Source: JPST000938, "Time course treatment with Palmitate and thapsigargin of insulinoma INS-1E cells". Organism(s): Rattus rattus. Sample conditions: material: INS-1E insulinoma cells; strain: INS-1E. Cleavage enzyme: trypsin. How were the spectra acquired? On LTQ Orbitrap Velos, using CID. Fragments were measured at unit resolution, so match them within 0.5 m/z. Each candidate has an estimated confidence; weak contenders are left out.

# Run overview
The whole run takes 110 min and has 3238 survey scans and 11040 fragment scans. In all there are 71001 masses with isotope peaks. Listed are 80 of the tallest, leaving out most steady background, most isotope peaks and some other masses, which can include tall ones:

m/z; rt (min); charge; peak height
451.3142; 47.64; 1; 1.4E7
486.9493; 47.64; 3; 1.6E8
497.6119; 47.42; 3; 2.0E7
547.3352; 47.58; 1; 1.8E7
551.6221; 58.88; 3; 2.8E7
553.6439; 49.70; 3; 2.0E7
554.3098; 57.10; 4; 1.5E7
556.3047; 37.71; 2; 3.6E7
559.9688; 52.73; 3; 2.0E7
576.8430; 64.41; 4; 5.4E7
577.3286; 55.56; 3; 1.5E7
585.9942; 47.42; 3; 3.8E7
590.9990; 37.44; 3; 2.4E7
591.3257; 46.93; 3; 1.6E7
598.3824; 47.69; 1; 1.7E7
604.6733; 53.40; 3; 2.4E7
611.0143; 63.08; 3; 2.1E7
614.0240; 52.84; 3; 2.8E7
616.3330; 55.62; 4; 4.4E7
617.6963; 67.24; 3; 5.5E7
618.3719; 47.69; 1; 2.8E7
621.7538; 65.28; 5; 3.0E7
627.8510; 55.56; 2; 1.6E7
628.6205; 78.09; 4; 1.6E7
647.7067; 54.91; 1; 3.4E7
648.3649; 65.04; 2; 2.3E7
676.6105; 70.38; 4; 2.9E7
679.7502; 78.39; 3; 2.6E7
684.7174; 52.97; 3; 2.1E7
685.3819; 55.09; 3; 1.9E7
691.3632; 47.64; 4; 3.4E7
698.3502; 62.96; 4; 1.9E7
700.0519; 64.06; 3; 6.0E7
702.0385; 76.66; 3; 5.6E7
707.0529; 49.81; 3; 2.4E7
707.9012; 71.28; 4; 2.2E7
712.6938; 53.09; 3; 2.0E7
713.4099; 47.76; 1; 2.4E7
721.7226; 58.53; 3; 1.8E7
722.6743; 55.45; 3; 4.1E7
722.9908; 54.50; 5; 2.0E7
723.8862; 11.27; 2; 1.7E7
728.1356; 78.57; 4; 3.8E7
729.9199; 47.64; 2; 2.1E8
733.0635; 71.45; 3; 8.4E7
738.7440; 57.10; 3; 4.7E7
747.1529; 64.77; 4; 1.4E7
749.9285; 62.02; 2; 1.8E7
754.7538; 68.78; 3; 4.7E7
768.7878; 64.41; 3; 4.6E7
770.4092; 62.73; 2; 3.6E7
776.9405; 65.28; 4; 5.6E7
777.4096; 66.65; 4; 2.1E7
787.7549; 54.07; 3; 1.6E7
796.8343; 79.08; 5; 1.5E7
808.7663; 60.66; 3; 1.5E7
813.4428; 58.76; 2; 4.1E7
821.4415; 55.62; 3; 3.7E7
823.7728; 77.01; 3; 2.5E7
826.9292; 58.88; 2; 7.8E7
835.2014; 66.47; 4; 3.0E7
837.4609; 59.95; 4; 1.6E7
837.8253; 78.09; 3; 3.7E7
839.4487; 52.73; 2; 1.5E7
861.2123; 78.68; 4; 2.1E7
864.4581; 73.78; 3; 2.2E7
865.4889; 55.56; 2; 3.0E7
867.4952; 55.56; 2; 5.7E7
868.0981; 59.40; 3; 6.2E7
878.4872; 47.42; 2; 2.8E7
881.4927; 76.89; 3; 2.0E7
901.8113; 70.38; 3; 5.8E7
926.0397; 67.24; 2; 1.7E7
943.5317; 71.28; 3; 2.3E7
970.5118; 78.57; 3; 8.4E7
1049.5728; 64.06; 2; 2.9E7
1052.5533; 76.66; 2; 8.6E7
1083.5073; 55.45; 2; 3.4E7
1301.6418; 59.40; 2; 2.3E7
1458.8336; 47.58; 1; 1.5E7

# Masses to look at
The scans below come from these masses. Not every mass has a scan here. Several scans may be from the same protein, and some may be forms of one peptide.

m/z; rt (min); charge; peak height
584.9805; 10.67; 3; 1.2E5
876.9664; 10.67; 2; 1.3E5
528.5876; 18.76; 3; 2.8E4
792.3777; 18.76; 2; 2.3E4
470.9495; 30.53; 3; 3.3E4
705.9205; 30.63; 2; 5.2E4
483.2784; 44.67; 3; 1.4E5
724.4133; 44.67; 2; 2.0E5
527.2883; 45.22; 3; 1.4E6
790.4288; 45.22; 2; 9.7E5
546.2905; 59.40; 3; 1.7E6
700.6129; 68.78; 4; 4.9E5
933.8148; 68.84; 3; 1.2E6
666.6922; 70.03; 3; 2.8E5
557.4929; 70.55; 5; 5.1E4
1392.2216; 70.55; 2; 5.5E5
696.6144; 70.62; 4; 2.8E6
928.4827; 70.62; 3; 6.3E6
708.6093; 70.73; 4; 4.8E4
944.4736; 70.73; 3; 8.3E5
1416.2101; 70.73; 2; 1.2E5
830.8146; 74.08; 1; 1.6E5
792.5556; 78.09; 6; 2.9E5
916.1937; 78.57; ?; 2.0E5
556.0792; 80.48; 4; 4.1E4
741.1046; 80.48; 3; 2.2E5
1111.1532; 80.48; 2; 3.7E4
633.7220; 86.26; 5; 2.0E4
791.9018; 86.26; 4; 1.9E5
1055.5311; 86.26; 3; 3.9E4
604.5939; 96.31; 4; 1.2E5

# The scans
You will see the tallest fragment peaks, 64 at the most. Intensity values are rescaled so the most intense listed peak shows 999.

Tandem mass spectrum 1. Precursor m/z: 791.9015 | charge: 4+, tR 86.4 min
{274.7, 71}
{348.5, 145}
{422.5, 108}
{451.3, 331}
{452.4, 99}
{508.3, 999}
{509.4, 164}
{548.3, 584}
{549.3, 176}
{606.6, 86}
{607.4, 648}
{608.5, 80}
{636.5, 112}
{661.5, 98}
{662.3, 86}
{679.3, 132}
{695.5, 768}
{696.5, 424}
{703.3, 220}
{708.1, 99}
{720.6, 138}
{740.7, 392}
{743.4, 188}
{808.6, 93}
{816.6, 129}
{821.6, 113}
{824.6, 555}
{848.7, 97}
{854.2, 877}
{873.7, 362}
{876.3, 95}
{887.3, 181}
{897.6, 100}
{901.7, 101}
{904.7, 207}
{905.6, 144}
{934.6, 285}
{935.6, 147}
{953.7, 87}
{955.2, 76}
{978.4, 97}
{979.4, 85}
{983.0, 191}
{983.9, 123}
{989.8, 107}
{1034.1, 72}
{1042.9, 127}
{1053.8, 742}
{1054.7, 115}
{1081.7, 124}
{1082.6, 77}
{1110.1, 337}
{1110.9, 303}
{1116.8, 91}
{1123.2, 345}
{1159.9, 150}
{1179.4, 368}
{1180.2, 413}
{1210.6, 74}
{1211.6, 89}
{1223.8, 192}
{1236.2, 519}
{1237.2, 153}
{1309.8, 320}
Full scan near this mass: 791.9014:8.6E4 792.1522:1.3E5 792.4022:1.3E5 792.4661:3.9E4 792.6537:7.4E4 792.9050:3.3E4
Leading candidate: [iTRAQ8plex]-GAVEC[Carbamidomethyl]LFEM[Oxidation]GFEEGETHLIFPK[iTRAQ8plex] (prob. 0.99)
Protein: Peptide-N(4)-(N-acetyl-beta-glucosaminyl)asparagine amidase (Ngly1, Q5XI55, Rattus norvegicus)
Matched peaks: y3+ 695.5 | b16++ 1053.8 | y2+ 548.3 | y3+ iso1 696.5 | b18++ 1179.4 | y1+ 451.3 | b6+ 934.6 | y13++ or y5-NH3+ 904.7 | y2+ iso1 549.3 | y7+ 1159.9 | b6+ iso1 935.6 | y3++ 348.5 | y15++ 1042.9 | b7+ 1081.7 | b5+ 821.6 | y1+ iso1 452.4 | b4+ 661.5 | y14++ 978.4 | y12++ 876.3 | y4+ 808.6 | b7+ iso1 1082.6 | b8+ 1210.6 | y2++ 274.7

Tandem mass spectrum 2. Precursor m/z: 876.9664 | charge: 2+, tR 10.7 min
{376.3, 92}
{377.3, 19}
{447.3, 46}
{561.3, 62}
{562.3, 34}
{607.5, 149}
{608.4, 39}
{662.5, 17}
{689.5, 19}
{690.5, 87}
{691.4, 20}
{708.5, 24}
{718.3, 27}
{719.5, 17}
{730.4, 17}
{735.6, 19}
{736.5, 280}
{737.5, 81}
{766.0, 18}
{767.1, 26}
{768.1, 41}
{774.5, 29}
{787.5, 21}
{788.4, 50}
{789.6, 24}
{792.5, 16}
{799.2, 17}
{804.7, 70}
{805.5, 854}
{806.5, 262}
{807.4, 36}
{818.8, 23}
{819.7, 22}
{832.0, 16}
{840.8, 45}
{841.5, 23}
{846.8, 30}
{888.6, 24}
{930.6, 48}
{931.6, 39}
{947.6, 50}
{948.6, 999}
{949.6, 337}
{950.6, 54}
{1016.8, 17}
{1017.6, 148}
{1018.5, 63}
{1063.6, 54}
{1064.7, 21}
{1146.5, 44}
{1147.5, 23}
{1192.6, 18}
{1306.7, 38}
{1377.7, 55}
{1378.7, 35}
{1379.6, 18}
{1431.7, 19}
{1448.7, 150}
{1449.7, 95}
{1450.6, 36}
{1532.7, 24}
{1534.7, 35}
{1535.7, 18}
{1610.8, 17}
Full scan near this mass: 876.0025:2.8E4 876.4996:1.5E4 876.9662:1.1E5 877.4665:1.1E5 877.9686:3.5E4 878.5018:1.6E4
Leading candidate: [iTRAQ8plex]-AANEDPDEK[iTRAQ8plex]R (prob. 0.99)
Protein: Cyclic AMP-dependent transcription factor ATF-2 (Atf2, Q00969, Rattus norvegicus)
Matched peaks: y5+ 948.6 | b5+ 805.5 | y5+ iso1 949.6 | y3+ 736.5 | b5+ iso1 806.5 | y2+ 607.5 | b7+ 1017.6 | b1+ 376.3 | b4+ 690.5 | y3+ iso1 737.5 | b7+ iso1 1018.5 | b3+ 561.3 | y9+ 1377.7 | y6+ 1063.6 | b5-NH3+ 788.4 | y5-H2O+ 930.6 | b2+ 447.3 | b8+ 1146.5 | y2+ iso1 608.4 | y8+ 1306.7 | y9+ iso1 1378.7 | b5-NH3+ iso1 789.6 | b8+ iso1 1147.5 | y6+ iso1 1064.7 | b5-H2O+ 787.5 | b4+ iso1 691.4 | b1+ iso1 377.3

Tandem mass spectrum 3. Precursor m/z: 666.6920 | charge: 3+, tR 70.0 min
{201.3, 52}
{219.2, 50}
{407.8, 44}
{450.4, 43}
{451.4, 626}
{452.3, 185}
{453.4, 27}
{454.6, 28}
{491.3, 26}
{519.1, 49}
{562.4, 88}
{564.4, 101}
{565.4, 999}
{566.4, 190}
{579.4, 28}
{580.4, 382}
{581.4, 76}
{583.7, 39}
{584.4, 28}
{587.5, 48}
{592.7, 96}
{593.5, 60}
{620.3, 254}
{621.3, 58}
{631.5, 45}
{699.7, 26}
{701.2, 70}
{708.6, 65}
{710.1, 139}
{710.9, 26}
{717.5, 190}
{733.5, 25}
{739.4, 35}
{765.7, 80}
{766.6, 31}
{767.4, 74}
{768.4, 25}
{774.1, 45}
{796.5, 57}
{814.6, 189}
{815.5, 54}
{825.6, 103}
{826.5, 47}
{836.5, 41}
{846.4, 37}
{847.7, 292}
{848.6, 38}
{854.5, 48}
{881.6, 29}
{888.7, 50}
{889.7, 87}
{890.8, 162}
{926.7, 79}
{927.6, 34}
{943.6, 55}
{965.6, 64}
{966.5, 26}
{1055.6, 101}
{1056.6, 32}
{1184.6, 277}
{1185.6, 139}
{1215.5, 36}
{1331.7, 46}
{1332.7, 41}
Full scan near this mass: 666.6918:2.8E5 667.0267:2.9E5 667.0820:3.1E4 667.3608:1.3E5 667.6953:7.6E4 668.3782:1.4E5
Leading candidate: [iTRAQ8plex]-FIPYTEEFSEK[iTRAQ8plex] (prob. 0.99)
Protein: SEC23-interacting protein (Sec23ip, A6IA18, Rattus norvegicus)
Matched peaks: b2+ 565.4 | y1+ 451.4 | y2+ 580.4 | b7+ 1184.6 | b2+ iso1 566.4 | y9++ 717.5 | y4+ 814.6 | b7+ iso1 1185.6 | b9++ 710.1 | b4+ 825.6 | b6+ 1055.6 | b7++ 592.7 | y2-H2O+ 562.4 | b5+ 926.7 | y2+ iso1 581.4 | y4-H2O+ 796.5 | y5+ 943.6 | y4+ iso1 815.5 | y7++ 587.5 | b4+ iso1 826.5 | b8+ 1331.7 | y10++ 774.1 | y4++ 407.8 | b8+ iso1 1332.7 | b5+ iso1 927.6 | b6+ iso1 1056.6

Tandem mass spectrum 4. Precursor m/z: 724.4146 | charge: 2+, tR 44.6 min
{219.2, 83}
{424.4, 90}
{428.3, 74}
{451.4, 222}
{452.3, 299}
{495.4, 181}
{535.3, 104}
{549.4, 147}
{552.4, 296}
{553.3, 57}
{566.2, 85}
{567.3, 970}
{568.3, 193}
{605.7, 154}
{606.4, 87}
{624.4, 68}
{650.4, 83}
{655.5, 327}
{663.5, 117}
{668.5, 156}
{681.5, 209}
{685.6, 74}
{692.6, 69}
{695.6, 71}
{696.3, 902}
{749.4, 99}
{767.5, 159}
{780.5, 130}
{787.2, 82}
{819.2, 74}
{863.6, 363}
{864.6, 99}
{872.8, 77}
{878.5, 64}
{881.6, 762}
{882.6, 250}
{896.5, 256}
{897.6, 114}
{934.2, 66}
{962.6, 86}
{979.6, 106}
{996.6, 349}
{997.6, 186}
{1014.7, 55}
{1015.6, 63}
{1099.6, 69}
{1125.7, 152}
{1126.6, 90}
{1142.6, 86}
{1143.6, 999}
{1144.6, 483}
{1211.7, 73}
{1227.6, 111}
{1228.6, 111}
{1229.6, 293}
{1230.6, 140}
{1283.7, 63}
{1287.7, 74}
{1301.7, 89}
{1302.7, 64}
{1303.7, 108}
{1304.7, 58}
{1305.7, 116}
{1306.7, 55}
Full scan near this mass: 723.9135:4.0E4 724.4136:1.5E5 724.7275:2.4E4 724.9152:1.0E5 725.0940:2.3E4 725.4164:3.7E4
Leading candidate: [iTRAQ8plex]-FDTVETK[iTRAQ8plex] (prob. 0.99)
Protein: Endoplasmic reticulum oxidoreductase 1 beta (Ero1b, A0A8I6A3H1, Rattus norvegicus)
Matched peaks: b2+ 567.3 | y5+ 881.6 | y5-H2O+ 863.6 | y6+ 996.6 | b1+ 452.3 | y2+ 552.4 | b5+ 896.5 | y5+ iso1 882.6 | y1+ 451.4 | y3+ 681.5 | b2+ iso1 568.3 | b6+ 997.6 | b4+ 767.5 | b3+ 668.5 | b2-H2O+ 549.4 | y4+ 780.5 | y3-H2O+ 663.5 | b5+ iso1 897.6 | b6-H2O+ or y6-NH3+ 979.6 | y2-NH3+ 535.3 | b4-H2O+ 749.4 | a1+ 424.4 | b3-H2O+ 650.4 | b5-H2O+ 878.5 | y2+ iso1 553.3

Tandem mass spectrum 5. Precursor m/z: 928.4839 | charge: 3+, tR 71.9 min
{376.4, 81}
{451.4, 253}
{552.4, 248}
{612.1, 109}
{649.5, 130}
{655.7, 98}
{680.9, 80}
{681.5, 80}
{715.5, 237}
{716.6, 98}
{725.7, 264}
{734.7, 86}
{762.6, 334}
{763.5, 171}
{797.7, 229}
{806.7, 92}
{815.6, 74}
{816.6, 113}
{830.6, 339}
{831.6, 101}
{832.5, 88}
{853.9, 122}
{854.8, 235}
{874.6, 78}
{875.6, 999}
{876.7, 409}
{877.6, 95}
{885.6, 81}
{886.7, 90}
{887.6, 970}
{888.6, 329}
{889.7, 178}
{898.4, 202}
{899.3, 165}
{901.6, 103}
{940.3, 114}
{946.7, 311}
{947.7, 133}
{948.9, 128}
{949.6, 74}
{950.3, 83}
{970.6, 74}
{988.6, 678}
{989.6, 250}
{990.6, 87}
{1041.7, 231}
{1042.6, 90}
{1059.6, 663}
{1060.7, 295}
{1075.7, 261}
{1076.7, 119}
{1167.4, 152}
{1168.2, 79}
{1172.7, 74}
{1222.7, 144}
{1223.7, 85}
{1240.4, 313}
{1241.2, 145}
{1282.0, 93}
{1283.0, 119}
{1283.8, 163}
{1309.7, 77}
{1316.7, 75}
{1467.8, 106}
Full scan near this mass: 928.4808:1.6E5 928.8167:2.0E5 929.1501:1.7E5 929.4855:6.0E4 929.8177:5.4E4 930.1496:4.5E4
Leading candidate: [iTRAQ8plex]-AC[Carbamidomethyl]LLIAEM[Oxidation]SSAGSLATGDYTK[iTRAQ8plex] (prob. 0.99)
Protein: Uridine 5'-monophosphate synthase (Umps, A0ABK0M2N2, Rattus norvegicus)
Matched peaks: b5+ 875.6 | y5+ 887.6 | y6+ 988.6 | y7+ 1059.6 | b5+ iso1 876.7 | y4+ 830.6 | b4+ 762.6 | y5+ iso1 888.6 | b6+ 946.7 | y7+ iso1 1060.7 | b11-H2O++ 725.7 | b7+ 1075.7 | y1+ 451.4 | y6+ iso1 989.6 | y2+ 552.4 | y3+ 715.5 | y7-H2O+ 1041.7 | b13-H2O++ 797.7 | b15++ 898.4 | b4+ iso1 763.5 | b20++ 1167.4 | b8+ 1222.7 | b6+ iso1 947.7 | b3+ 649.5 | b7+ iso1 1076.7 | b16-H2O++ 940.3 | b8++ 612.1 | b11+ 1467.8 | y4+ iso1 831.6 | y3+ iso1 716.6 | b13++ 806.7 | b11++ 734.7 | b8+ iso1 1223.7 | b1+ 376.4 | b9+ 1309.7 | y10+ 1316.7 | y8+ 1172.7 | y6-H2O+ 970.6

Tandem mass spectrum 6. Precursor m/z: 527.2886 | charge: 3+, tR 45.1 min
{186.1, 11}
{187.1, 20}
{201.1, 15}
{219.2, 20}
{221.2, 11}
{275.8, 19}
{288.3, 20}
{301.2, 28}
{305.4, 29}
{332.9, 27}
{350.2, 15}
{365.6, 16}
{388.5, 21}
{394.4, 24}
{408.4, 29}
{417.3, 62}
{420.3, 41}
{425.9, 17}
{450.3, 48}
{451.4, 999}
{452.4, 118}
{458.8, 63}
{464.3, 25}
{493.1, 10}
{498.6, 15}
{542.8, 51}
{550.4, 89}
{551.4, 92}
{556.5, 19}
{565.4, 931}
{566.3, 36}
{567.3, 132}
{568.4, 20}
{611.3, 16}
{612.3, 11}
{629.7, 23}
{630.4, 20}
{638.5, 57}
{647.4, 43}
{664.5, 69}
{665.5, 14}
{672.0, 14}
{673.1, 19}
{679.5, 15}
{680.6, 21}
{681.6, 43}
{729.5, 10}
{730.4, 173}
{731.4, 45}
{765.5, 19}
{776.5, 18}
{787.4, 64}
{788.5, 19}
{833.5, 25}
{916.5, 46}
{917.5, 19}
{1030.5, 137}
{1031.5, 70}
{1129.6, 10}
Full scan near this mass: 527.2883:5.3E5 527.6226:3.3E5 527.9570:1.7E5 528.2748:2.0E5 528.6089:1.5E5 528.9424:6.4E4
Leading candidate: [iTRAQ8plex]-DFYGENVK[iTRAQ8plex] (prob. 0.99)
Protein: Aldehyde dehydrogenase family 3 member A2 (Aldh3a2, P30839, Rattus norvegicus)
Matched peaks: y1+ 451.4 | b7++ 565.4 | b3+ 730.4 | b6+ 1030.5 | b2+ 567.3 | y1+ iso1 452.4 | y2+ 550.4 | b6+ iso1 1031.5 | y3+ 664.5 | b4+ 787.4 | b5++ 458.8 | b5+ 916.5 | b3+ iso1 731.4 | y3-NH3+ 647.4 | b1+ 420.3 | y3++ 332.9 | y5-NH3+ 833.5 | b4++ 394.4 | b2+ iso1 568.4 | b5+ iso1 917.5 | b4+ iso1 788.5 | y3+ iso1 665.5 | b7+ 1129.6

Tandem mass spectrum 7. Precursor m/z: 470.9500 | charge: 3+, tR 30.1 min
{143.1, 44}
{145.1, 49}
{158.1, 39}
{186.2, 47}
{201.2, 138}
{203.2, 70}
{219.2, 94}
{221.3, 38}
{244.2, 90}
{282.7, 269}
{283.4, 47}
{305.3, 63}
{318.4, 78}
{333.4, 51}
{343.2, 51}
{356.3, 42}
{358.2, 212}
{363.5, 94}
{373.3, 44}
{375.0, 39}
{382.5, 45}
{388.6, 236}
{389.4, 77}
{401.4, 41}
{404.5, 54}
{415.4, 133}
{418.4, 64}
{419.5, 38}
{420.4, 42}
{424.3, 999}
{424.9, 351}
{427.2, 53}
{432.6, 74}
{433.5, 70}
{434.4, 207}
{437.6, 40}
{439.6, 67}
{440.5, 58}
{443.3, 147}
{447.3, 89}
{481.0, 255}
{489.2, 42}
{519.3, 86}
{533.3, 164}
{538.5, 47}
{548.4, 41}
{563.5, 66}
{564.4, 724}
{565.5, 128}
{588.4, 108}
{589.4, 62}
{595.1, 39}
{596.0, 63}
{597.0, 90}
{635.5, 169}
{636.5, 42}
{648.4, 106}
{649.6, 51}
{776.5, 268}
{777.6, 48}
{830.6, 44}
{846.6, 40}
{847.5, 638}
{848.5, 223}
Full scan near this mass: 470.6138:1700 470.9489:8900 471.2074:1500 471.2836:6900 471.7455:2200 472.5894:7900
Leading candidate: [iTRAQ8plex]-EVDQAIK[iTRAQ8plex] (prob. 0.98)
Protein: Thioredoxin-like protein (Txnl4b, A0ABK0LW60, Rattus norvegicus)
Matched peaks: b5++ 424.3 | y2+ 564.4 | b5+ 847.5 | y2++ 282.7 | b4+ 776.5 | b6++ 481.0 | b4++ 388.6 | b5+ iso1 848.5 | b1+ or y1-NH3+ 434.4 | y3+ 635.5 | b2+ 533.3 | b5-H2O++ 415.4 | y2+ iso1 565.5 | b3+ 648.4 | b3+ iso1 649.6 | b4+ iso1 777.6 | y4++ 382.5 | y3+ iso1 636.5

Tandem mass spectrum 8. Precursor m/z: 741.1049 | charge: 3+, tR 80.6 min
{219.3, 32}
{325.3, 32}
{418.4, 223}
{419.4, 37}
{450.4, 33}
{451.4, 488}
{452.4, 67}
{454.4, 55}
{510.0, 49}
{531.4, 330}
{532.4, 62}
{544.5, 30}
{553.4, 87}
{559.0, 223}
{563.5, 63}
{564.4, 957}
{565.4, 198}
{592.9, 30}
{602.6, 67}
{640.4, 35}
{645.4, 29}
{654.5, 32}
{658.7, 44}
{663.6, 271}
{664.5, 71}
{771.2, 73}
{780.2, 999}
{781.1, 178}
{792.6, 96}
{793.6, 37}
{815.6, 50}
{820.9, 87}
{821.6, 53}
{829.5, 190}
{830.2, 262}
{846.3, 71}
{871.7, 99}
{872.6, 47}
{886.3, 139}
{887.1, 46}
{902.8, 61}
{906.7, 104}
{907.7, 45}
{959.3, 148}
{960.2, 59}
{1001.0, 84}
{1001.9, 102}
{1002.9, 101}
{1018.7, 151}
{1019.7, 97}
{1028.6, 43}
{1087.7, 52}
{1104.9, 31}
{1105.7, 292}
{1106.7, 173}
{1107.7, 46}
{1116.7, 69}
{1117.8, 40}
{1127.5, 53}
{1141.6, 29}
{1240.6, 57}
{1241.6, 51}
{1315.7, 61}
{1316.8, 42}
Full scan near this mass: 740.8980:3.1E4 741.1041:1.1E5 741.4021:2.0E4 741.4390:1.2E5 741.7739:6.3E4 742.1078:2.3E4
Leading candidate: [iTRAQ8plex]-ILPDQFSPLNEVLK[iTRAQ8plex] (prob. 0.99)
Protein: DmX-like protein 1 (Dmxl1, A0A8I5ZU67, Rattus norvegicus)
Matched peaks: b11++ 780.2 | y2+ 564.4 | y1+ 451.4 | b2+ 531.4 | b7+ 1105.7 | y3+ 663.6 | b1+ 418.4 | y7++ 559.0 | y2+ iso1 565.4 | b12++ 829.5 | b7+ iso1 1106.7 | b6+ 1018.7 | b13++ 886.3 | y5+ 906.7 | b5+ 871.7 | y6+ 1019.7 | y4+ 792.6 | b7++ 553.4 | y3+ iso1 664.5 | y12++ 846.3 | y7+ 1116.7 | y8++ 602.6 | y1+ iso1 452.4 | b2+ iso1 532.4 | b9+ 1315.7 | y13++ 902.8 | b7-H2O+ 1087.7 | b5+ iso1 872.6 | y5+ iso1 907.7 | b9++ 658.7 | b9+ iso1 1316.8 | y7+ iso1 1117.8 | b1+ iso1 419.4 | y4+ iso1 793.6 | b8-H2O++ 592.9 | b7-H2O++ 544.5

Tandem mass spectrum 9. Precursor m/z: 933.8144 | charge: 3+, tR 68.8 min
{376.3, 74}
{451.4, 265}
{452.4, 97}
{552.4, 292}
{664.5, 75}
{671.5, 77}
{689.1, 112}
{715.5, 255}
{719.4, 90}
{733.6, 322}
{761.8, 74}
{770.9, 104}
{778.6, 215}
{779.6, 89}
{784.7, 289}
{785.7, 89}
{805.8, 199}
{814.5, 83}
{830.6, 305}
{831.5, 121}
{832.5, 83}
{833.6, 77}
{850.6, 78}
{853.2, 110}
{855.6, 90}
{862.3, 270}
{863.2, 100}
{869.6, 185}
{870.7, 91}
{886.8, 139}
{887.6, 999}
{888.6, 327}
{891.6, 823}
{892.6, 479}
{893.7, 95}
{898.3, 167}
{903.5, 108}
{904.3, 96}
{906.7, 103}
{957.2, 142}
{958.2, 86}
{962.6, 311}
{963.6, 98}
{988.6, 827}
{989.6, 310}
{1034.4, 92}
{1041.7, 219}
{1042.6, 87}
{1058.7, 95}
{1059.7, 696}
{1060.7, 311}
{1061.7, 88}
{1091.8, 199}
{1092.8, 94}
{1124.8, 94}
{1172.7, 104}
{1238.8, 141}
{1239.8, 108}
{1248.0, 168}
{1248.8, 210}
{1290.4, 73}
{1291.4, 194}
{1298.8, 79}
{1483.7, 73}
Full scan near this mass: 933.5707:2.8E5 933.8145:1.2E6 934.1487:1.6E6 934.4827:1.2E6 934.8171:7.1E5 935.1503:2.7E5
Relative to scan 5, the neutral mass is about 15.99 Da heavier. The peaks in common include scan 5's y1+, y2+, y3+, y4+, y5+, y6+, y7+ and y8+. Shifted by that mass, divided by the ion's charge: that scan's b8+ to 1238.8, b11+ to 1483.7, b13++ to 814.5, b15++ to 906.7.
Leading candidate: [iTRAQ8plex]-AC[Carbamidomethyl]LLIAEM[Dioxidation]SSAGSLATGDYTK[iTRAQ8plex] (prob. 0.85)
Protein: Uridine 5'-monophosphate synthase (Umps, A0ABK0M2N2, Rattus norvegicus)
Matched peaks: y5+ 887.6 | y6+ 988.6 | y7+ 1059.7 | y5+ iso1 888.6 | b11-H2O++ 733.6 | y7+ iso1 1060.7 | y6+ iso1 989.6 | y4+ 830.6 | y2+ 552.4 | y1+ 451.4 | y3+ 715.5 | y7-H2O+ 1041.7 | y5-H2O+ 869.6 | b16++ 957.2 | b8+ 1238.8 | y4+ iso1 831.5 | b8+ iso1 1239.8 | b12++ 770.9 | y8+ 1172.7 | b15++ 906.7 | y1+ iso1 452.4 | b19++ 1124.8 | y5-H2O+ iso1 870.7 | b13++ 814.5 | y10-H2O+ 1298.8 | b1+ 376.3 | b12-H2O++ 761.8 | b11+ 1483.7

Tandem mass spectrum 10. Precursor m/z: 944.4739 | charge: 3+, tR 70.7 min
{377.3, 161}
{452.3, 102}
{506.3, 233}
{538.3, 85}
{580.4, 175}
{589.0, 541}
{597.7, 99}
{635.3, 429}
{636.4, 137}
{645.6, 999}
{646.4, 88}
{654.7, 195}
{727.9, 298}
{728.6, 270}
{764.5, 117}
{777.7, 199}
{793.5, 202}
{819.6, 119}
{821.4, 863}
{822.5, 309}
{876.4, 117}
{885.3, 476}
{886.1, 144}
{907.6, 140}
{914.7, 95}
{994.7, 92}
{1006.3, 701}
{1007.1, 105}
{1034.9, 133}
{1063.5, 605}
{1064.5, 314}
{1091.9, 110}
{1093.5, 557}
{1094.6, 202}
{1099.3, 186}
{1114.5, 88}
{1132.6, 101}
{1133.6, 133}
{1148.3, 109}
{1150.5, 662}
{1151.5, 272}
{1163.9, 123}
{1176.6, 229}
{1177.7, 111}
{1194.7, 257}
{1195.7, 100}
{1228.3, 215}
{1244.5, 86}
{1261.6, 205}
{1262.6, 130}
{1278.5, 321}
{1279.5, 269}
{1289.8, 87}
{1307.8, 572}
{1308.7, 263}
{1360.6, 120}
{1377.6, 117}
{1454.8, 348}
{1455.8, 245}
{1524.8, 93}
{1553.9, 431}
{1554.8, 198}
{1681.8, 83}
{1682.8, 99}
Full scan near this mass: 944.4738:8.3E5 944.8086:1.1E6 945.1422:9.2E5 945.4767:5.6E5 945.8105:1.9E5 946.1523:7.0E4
Leading candidate: [iTRAQ8plex]-FQNVNSVTLFVQSNQGEEETTR (prob. 0.99)
Protein: Thioredoxin-like protein 1 (Txnl1, Q920J4, Rattus norvegicus)
Matched peaks: y7+ 821.4 | b15++ 1006.3 | y10+ 1150.5 | y9+ 1063.5 | b9+ 1307.8 | b7+ 1093.5 | b13++ 885.3 | b11+ 1553.9 | y5+ 635.3 | b10+ 1454.8 | y11+ 1278.5 | y9+ iso1 1064.5 | y7+ iso1 822.5 | y10+ iso1 1151.5 | y11+ iso1 1279.5 | b9+ iso1 1308.7 | b8+ 1194.7 | b10+ iso1 1455.8 | y4+ 506.3 | b8-H2O+ 1176.6 | b19++ 1228.3 | y11-NH3+ 1261.6 | b7+ iso1 1094.6 | b4+ 793.5 | b11++ 777.7 | b11+ iso1 1554.8 | b17++ 1099.3 | b2+ 580.4 | y3+ 377.3 | b5+ 907.6 | y5+ iso1 636.4 | b16++ 1034.9 | y10-NH3+ 1133.6 | y11-NH3+ iso1 1262.6 | b18++ 1163.9 | y12-NH3+ 1360.6 | y14++ 819.6 | y6+ 764.5 | y12+ 1377.6 | b8-H2O+ iso1 1177.7 | b1+ 452.3 | y10-H2O+ 1132.6 | b8+ iso1 1195.7 | b12+ iso1 1682.8 | y13+ 1524.8 | b6+ 994.7 | b9-H2O+ 1289.8 | b12+ 1681.8

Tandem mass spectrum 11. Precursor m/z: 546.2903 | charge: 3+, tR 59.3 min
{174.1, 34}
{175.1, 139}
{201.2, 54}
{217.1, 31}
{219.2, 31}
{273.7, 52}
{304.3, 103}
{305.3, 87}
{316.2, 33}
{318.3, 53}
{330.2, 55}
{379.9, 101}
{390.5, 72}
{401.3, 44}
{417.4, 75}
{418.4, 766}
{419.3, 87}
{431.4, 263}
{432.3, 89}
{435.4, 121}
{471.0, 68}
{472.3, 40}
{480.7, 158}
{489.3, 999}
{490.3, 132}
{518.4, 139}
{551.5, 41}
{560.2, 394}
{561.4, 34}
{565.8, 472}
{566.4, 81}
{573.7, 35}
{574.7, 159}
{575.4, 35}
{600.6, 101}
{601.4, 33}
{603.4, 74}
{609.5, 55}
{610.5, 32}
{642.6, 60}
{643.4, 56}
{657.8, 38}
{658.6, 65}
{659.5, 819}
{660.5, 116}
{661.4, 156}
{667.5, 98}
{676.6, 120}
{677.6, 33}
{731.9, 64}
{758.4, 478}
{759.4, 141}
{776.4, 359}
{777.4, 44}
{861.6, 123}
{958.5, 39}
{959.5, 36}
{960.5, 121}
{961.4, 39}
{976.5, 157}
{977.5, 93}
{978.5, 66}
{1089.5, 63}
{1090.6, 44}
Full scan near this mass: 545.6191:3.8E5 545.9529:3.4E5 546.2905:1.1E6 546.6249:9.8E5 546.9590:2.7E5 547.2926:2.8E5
Leading candidate: [iTRAQ8plex]-LQIW[Oxidation]DTAGQER (prob. 0.20) / [iTRAQ8plex]-LQLW[Oxidation]DTAGQER (prob. 0.20) / [iTRAQ8plex]-IQIW[Oxidation]DTAGQER (prob. 0.20) / [iTRAQ8plex]-IQLW[Oxidation]DTAGQER (prob. 0.20)
Protein: Ras-related protein Rab-1A (Rab1A, Q6NYB7, Rattus norvegicus) (or a close relative)
Matched peaks under the best match: y4+ 489.3 | b3+ 659.5 | b1+ 418.4 | b7-H2O++ 565.8 | y5+ 560.2 | y7+ 776.4 | b4++ 431.4 | b7++ 574.7 | b5+ 976.5 | y6+ 661.4 | y1+ 175.1 | a2+ 518.4 | y4+ iso1 490.3 | b4+ 861.6 | y8-H2O+ 960.5 | b3+ iso1 660.5 | y2+ 304.3 | y7-H2O++ 379.9 | b9++ 667.5 | b5+ iso1 977.5 | b1+ iso1 419.3 | b8++ 603.4 | a1+ 390.5 | b9-H2O++ 658.6 | y7+ iso1 777.4 | y4-NH3+ 472.3 | y8-H2O+ iso1 961.4 | b5-H2O+ 958.5 | y5+ iso1 561.4

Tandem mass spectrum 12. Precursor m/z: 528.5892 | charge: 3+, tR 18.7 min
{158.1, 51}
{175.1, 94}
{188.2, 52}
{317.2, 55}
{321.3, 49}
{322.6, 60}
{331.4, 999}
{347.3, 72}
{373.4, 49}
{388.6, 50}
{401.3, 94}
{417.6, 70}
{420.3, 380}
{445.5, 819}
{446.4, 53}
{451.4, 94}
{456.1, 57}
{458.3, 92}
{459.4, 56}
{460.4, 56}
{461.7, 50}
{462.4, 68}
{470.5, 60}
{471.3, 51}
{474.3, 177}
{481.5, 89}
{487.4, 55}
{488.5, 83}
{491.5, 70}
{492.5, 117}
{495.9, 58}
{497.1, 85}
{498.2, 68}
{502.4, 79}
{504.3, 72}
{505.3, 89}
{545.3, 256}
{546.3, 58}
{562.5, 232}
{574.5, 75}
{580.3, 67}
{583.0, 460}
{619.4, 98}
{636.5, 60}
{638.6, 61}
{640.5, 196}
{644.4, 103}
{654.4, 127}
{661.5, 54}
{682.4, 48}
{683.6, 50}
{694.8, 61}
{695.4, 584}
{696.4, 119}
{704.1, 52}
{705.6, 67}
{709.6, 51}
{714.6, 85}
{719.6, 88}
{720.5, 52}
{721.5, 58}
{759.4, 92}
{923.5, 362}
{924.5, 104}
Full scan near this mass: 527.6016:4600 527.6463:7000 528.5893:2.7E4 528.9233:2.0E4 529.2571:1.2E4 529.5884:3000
Leading candidate: [iTRAQ8plex]-DC[Carbamidomethyl]DLDVAC[Carbamidomethyl]RR (prob. 0.99)
Protein: Aldehyde dehydrogenase family 3 member A2 (Aldh3a2, P30839, Rattus norvegicus) (or a close relative)
Matched peaks: y2+ or y5++ 331.4 | y7++ 445.5 | b3+ 695.4 | y9++ 583.0 | b1+ 420.3 | b5+ 923.5 | y4-NH3+ 545.3 | y3-NH3+ 474.3 | b3+ iso1 696.4 | b5+ iso1 924.5 | y5-NH3+ 644.4 | y1+ 175.1 | y6-NH3+ 759.4 | b5++ 462.4 | b9++ 705.6 | b2+ 580.3 | y4-NH3+ iso1 546.3 | y5+ 661.5 | y1-NH3+ 158.1

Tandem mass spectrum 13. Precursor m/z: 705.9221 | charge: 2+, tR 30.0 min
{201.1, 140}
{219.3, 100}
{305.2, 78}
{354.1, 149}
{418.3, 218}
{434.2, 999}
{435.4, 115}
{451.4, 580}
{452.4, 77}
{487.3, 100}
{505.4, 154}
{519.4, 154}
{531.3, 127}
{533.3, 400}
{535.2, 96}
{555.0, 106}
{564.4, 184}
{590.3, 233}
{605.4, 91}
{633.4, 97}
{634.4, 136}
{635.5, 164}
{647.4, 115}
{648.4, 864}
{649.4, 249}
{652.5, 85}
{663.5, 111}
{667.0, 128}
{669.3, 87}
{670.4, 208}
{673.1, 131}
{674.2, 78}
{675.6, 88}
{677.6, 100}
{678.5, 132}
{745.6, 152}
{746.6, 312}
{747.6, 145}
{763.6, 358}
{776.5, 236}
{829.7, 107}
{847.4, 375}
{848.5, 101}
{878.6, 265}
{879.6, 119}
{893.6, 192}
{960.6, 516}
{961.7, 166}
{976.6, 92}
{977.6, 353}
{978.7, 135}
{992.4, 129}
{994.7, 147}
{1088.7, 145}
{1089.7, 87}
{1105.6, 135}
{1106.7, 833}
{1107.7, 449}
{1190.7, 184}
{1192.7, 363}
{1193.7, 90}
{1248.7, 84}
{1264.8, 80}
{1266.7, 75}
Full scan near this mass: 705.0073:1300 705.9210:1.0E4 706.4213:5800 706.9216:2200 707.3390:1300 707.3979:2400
Same neutral mass as scan 7, in a different charge state and at about the same time. Shared peaks include scan 7's b2+, b3+, b4+, b5+, y2+ and y3+.
Leading candidate: [iTRAQ8plex]-EVDQAIK[iTRAQ8plex] (prob. 0.98)
Protein: Thioredoxin-like protein (Txnl4b, A0ABK0LW60, Rattus norvegicus)
Matched peaks: b1+ 434.2 | b3+ 648.4 | y1+ 451.4 | b6+ 960.6 | b2+ 533.3 | b5+ 847.4 | y4+ 763.6 | y6+ 977.6 | y5+ 878.6 | b3+ iso1 649.4 | b4+ 776.5 | y2+ 564.4 | b6+ iso1 961.7 | y3+ 635.5 | a2+ 505.4 | y4-H2O+ 745.6 | y6+ iso1 978.7 | y5+ iso1 879.6 | b1+ iso1 435.4 | b5+ iso1 848.5 | y1+ iso1 452.4

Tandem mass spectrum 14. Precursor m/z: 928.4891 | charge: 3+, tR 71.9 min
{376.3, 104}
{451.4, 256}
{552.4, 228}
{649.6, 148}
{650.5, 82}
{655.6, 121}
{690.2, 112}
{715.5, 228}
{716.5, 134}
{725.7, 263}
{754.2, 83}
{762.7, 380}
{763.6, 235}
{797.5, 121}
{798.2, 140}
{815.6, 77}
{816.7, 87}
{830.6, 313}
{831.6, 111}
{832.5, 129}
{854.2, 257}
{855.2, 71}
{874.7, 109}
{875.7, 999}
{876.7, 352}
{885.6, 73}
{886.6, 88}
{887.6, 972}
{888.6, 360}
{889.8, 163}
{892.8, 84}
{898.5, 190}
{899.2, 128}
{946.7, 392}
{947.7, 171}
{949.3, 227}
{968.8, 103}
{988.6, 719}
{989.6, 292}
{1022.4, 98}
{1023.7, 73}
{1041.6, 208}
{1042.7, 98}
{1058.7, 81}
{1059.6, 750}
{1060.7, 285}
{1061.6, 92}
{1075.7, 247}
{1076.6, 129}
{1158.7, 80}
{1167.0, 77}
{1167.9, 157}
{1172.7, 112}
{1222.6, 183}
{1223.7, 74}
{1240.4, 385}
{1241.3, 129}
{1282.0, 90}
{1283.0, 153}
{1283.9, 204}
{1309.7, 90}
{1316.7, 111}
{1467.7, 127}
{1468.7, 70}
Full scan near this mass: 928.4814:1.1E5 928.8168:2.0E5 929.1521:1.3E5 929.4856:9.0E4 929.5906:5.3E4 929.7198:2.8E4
The same precursor as scan 5 and at about the same time. Shared peaks include scan 5's y2+, y3+, y4+, y5+, y6+, y7+, y8+ and y10+.
Leading candidate: [iTRAQ8plex]-AC[Carbamidomethyl]LLIAEM[Oxidation]SSAGSLATGDYTK[iTRAQ8plex] (prob. 0.90)
Protein: Uridine 5'-monophosphate synthase (Umps, A0ABK0M2N2, Rattus norvegicus)
Matched peaks: b5+ 875.7 | y5+ 887.6 | y7+ 1059.6 | y6+ 988.6 | b6+ 946.7 | b4+ or b12++ 762.7 | y5+ iso1 888.6 | b5+ iso1 876.7 | y4+ 830.6 | y6+ iso1 989.6 | y7+ iso1 1060.7 | b11-H2O++ 725.7 | b14-H2O++ 854.2 | y1+ 451.4 | b7+ 1075.7 | y3+ 715.5 | y2+ 552.4 | b16++ 949.3 | y7-H2O+ 1041.6 | b15++ 898.5 | b8+ 1222.6 | b6+ iso1 947.7 | b3+ 649.6 | y3+ iso1 716.5 | b7+ iso1 1076.6 | b11+ 1467.7 | b9++ 655.6 | b13-H2O++ 797.5 | b10-H2O++ 690.2 | y8+ 1172.7 | y4+ iso1 831.6 | y10+ 1316.7 | b1+ 376.3 | b17-H2O++ 968.8 | b9+ 1309.7 | b12-H2O++ 754.2 | b3+ iso1 650.5 | b8+ iso1 1223.7 | b11+ iso1 1468.7

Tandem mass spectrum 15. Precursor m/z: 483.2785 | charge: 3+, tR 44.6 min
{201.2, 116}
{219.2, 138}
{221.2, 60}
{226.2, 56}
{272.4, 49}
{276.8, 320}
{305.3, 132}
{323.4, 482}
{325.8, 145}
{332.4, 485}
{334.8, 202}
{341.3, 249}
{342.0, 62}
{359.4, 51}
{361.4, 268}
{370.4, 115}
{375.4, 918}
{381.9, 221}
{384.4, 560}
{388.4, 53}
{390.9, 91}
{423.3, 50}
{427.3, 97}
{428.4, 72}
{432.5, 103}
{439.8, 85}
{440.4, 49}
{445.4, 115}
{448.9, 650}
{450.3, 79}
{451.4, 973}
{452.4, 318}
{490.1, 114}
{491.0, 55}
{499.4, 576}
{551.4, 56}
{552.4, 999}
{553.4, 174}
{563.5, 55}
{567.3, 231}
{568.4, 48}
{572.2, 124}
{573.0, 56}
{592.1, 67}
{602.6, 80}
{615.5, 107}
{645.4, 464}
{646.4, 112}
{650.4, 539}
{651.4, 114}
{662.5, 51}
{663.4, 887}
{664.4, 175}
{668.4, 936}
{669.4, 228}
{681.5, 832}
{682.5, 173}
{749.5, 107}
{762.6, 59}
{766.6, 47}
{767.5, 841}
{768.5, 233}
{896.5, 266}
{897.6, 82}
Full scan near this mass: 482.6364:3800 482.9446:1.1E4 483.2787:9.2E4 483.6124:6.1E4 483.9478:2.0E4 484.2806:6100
The same neutral mass as scan 4, at another charge and at about the same time. Shared peaks include that scan's b2+, b3+, b4+, b5+, y1+, y2+ and y3+.
Leading candidate: [iTRAQ8plex]-FDTVETK[iTRAQ8plex] (prob. 0.99)
Protein: Endoplasmic reticulum oxidoreductase 1 beta (Ero1b, A0A8I6A3H1, Rattus norvegicus)
Matched peaks: y2+ 552.4 | y1+ 451.4 | b3+ 668.4 | b4-H2O++ 375.4 | b4+ 767.5 | y3+ 681.5 | b5++ 448.9 | b4++ 384.4 | b3-H2O+ 650.4 | y2++ 276.8 | b5+ 896.5 | y3++ 341.3 | b4+ iso1 768.5 | b2+ 567.3 | b3+ iso1 669.4 | y4-H2O++ 381.9 | y2+ iso1 553.4 | y3+ iso1 682.5 | b3-H2O+ iso1 651.4 | b4-H2O+ 749.5 | y5-H2O++ 432.5 | y4++ 390.9 | b5-H2O++ 439.8 | b5+ iso1 897.6 | y4-H2O+ 762.6 | y1++ 226.2 | b2+ iso1 568.4

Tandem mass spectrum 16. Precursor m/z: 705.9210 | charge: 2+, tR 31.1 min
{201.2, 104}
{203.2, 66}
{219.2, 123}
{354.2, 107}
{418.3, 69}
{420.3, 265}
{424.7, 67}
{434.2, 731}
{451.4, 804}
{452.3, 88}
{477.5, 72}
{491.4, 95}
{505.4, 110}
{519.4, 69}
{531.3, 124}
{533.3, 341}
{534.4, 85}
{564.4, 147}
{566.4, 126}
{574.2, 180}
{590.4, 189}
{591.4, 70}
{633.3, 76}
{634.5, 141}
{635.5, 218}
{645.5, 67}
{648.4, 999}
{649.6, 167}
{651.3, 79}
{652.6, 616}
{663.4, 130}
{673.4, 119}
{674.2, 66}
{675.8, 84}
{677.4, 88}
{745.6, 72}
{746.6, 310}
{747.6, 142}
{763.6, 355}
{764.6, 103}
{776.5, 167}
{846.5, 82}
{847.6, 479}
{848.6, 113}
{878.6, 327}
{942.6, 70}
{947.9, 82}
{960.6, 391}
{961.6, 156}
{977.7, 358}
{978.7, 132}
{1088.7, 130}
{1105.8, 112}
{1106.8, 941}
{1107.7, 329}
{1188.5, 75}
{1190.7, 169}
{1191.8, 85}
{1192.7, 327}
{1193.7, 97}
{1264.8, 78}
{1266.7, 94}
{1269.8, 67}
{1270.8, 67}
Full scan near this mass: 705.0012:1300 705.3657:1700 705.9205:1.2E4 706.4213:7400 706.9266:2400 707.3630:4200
The same neutral mass as scan 7, at another charge. Recurring here: scan 7's b2+, b3+, b4+, b5+, y2+ and y3+.
Leading candidate: [iTRAQ8plex]-EVDQAIK[iTRAQ8plex] (prob. 0.99)
Protein: Thioredoxin-like protein (Txnl4b, A0ABK0LW60, Rattus norvegicus)
Matched peaks: b3+ 648.4 | y1+ 451.4 | b1+ 434.2 | b5+ 847.6 | b6+ 960.6 | y6+ 977.7 | y4+ 763.6 | b2+ 533.3 | y5+ 878.6 | y3+ 635.5 | b3+ iso1 649.6 | b4+ 776.5 | b6+ iso1 961.6 | y2+ 564.4 | y6+ iso1 978.7 | b5+ iso1 848.6 | a2+ 505.4 | y4+ iso1 764.6 | y1+ iso1 452.3 | b2+ iso1 534.4 | y4-H2O+ 745.6 | b6-H2O+ 942.6

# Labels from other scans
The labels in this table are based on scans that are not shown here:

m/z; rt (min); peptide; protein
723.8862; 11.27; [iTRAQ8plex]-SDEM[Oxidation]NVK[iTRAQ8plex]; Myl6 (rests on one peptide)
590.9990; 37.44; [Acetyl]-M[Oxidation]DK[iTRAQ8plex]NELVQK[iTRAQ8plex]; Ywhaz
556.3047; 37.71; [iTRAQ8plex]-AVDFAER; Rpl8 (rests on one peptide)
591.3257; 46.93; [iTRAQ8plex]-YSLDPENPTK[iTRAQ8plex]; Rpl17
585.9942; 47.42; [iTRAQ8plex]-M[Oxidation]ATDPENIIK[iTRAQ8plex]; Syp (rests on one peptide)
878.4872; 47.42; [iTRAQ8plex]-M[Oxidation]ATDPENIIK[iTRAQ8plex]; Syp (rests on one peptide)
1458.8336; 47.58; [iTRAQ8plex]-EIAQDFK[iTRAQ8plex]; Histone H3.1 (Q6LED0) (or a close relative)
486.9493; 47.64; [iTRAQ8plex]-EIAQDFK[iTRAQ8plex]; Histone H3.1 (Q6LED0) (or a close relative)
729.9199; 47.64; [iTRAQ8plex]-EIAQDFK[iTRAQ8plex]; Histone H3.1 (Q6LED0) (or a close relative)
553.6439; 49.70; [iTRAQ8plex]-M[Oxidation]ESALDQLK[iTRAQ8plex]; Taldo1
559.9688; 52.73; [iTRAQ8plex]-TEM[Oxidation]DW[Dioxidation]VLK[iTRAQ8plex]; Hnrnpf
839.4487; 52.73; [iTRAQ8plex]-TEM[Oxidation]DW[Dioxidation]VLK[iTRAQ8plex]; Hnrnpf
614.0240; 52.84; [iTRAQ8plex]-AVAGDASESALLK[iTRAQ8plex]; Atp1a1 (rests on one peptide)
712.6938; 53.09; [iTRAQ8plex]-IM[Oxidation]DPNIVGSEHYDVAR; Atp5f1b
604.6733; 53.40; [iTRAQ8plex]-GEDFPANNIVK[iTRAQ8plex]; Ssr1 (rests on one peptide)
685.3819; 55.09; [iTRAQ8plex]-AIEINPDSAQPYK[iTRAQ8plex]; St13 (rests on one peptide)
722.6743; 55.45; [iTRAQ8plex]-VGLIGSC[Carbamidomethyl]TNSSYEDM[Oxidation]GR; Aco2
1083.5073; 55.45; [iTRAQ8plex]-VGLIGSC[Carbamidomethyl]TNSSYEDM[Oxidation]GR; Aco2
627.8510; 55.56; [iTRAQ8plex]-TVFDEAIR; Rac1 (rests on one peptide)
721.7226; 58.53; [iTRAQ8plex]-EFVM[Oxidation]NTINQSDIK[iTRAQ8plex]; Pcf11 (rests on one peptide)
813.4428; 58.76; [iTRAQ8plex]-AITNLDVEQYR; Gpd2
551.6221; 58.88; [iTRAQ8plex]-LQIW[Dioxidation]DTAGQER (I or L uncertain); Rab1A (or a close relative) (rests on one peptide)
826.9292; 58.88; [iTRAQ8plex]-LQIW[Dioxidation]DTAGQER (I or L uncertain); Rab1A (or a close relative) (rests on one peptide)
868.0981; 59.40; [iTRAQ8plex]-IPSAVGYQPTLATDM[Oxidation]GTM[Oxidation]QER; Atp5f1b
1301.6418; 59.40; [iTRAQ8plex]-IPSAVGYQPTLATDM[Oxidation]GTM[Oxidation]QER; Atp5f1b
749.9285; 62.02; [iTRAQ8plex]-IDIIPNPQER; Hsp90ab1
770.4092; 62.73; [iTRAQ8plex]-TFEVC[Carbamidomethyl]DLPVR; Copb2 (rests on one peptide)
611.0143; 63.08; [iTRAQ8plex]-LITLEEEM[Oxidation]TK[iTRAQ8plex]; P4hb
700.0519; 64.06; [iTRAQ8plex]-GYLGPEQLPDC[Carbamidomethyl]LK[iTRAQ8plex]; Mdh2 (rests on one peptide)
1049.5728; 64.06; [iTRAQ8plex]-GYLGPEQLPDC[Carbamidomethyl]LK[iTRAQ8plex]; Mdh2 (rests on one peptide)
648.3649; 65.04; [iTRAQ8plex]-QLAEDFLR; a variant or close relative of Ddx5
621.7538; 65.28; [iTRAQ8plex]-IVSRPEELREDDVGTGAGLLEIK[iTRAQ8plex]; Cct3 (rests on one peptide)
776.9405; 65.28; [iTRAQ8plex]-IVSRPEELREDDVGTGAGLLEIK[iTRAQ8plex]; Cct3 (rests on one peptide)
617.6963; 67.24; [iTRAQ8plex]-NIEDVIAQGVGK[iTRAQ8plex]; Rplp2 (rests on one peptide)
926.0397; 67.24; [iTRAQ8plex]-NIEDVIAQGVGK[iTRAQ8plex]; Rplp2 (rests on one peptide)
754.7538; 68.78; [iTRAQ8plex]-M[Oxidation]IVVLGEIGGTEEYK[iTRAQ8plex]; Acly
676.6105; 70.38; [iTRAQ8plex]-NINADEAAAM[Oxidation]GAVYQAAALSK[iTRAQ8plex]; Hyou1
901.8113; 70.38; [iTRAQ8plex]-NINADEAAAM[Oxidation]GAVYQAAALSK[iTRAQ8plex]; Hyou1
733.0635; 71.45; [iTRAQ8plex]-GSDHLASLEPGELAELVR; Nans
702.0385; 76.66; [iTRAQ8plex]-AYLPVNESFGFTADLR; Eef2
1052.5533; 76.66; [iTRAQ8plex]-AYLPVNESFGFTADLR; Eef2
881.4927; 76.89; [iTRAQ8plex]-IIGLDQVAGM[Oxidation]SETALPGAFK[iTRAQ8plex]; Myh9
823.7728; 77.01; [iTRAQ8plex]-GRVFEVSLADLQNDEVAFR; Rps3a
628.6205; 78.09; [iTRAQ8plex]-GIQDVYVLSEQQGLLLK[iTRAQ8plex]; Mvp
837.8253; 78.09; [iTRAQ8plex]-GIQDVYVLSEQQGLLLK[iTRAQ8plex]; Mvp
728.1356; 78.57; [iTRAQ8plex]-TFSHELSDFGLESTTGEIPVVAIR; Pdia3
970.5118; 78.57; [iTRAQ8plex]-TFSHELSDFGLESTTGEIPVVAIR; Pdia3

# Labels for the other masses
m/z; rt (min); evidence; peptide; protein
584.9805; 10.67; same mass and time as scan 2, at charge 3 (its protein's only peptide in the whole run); [iTRAQ8plex]-AANEDPDEK[iTRAQ8plex]R; Atf2 (rests on one peptide)
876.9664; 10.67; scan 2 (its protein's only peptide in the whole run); [iTRAQ8plex]-AANEDPDEK[iTRAQ8plex]R; Atf2 (rests on one peptide)
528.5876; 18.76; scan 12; [iTRAQ8plex]-DC[Carbamidomethyl]DLDVAC[Carbamidomethyl]RR; Aldh3a2 (or a close relative)
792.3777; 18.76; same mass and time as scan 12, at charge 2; [iTRAQ8plex]-DC[Carbamidomethyl]DLDVAC[Carbamidomethyl]RR; Aldh3a2 (or a close relative)
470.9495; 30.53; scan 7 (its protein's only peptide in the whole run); [iTRAQ8plex]-EVDQAIK[iTRAQ8plex]; Txnl4b (rests on one peptide)
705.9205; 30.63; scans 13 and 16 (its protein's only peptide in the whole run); [iTRAQ8plex]-EVDQAIK[iTRAQ8plex]; Txnl4b (rests on one peptide)
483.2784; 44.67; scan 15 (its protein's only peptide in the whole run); [iTRAQ8plex]-FDTVETK[iTRAQ8plex]; Ero1b (rests on one peptide)
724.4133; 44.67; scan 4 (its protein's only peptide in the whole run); [iTRAQ8plex]-FDTVETK[iTRAQ8plex]; Ero1b (rests on one peptide)
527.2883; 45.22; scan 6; [iTRAQ8plex]-DFYGENVK[iTRAQ8plex]; Aldh3a2
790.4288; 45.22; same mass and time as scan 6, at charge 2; [iTRAQ8plex]-DFYGENVK[iTRAQ8plex]; Aldh3a2
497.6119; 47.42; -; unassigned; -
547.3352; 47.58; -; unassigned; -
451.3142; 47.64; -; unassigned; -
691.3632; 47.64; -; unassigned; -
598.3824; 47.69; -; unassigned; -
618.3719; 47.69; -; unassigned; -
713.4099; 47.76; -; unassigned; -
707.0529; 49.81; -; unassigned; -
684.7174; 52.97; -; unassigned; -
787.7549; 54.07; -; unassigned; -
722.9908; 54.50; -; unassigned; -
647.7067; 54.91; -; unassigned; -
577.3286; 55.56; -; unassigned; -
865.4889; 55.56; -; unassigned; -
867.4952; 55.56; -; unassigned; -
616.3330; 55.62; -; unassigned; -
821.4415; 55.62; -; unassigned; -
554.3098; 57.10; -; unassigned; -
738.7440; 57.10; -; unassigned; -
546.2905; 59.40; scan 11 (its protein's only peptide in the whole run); [iTRAQ8plex]-LQIW[Oxidation]DTAGQER (I or L uncertain); Rab1A (or a close relative) (rests on one peptide)
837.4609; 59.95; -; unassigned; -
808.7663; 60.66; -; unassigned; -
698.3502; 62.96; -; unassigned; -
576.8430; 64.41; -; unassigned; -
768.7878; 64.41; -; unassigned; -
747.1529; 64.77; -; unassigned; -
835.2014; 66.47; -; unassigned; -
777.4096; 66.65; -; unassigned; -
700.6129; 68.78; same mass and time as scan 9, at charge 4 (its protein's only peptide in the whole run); [iTRAQ8plex]-AC[Carbamidomethyl]LLIAEM[Dioxidation]SSAGSLATGDYTK[iTRAQ8plex]; Umps (rests on one peptide)
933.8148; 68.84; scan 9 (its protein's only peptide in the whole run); [iTRAQ8plex]-AC[Carbamidomethyl]LLIAEM[Dioxidation]SSAGSLATGDYTK[iTRAQ8plex]; Umps (rests on one peptide)
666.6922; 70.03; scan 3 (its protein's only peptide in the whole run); [iTRAQ8plex]-FIPYTEEFSEK[iTRAQ8plex]; Sec23ip (rests on one peptide)
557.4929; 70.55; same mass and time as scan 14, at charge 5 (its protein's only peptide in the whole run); [iTRAQ8plex]-AC[Carbamidomethyl]LLIAEM[Oxidation]SSAGSLATGDYTK[iTRAQ8plex]; Umps (rests on one peptide)
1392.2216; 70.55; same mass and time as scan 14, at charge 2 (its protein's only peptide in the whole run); [iTRAQ8plex]-AC[Carbamidomethyl]LLIAEM[Oxidation]SSAGSLATGDYTK[iTRAQ8plex]; Umps (rests on one peptide)
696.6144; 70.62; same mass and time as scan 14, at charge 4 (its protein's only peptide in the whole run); [iTRAQ8plex]-AC[Carbamidomethyl]LLIAEM[Oxidation]SSAGSLATGDYTK[iTRAQ8plex]; Umps (rests on one peptide)
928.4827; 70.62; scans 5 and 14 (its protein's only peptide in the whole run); [iTRAQ8plex]-AC[Carbamidomethyl]LLIAEM[Oxidation]SSAGSLATGDYTK[iTRAQ8plex]; Umps (rests on one peptide)
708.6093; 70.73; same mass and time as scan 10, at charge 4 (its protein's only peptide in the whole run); [iTRAQ8plex]-FQNVNSVTLFVQSNQGEEETTR; Txnl1 (rests on one peptide)
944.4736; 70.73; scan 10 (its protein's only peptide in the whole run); [iTRAQ8plex]-FQNVNSVTLFVQSNQGEEETTR; Txnl1 (rests on one peptide)
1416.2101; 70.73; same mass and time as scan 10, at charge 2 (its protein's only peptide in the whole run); [iTRAQ8plex]-FQNVNSVTLFVQSNQGEEETTR; Txnl1 (rests on one peptide)
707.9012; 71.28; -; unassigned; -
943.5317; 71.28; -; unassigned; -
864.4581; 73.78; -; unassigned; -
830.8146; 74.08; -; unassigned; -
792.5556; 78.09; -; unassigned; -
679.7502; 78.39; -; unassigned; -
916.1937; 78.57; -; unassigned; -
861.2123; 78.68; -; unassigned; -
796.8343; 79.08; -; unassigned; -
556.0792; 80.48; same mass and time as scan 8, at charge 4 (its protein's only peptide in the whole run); [iTRAQ8plex]-ILPDQFSPLNEVLK[iTRAQ8plex]; Dmxl1 (rests on one peptide)
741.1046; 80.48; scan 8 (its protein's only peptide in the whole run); [iTRAQ8plex]-ILPDQFSPLNEVLK[iTRAQ8plex]; Dmxl1 (rests on one peptide)
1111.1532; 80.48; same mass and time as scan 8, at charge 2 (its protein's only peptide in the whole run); [iTRAQ8plex]-ILPDQFSPLNEVLK[iTRAQ8plex]; Dmxl1 (rests on one peptide)
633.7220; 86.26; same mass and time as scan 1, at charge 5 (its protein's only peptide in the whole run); [iTRAQ8plex]-GAVEC[Carbamidomethyl]LFEM[Oxidation]GFEEGETHLIFPK[iTRAQ8plex]; Ngly1 (rests on one peptide)
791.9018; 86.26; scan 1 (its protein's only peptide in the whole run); [iTRAQ8plex]-GAVEC[Carbamidomethyl]LFEM[Oxidation]GFEEGETHLIFPK[iTRAQ8plex]; Ngly1 (rests on one peptide)
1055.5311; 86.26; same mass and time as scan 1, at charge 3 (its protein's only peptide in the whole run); [iTRAQ8plex]-GAVEC[Carbamidomethyl]LFEM[Oxidation]GFEEGETHLIFPK[iTRAQ8plex]; Ngly1 (rests on one peptide)
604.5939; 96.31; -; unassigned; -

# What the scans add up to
- Scans 6 and 12: 2 peptides of Aldehyde dehydrogenase family 3 member A2 (Aldh3a2, P30839, Rattus norvegicus). These scans cover residues 219-228 and 267-274 of its 484 residues. 1 of the peptides could also come from a close relative.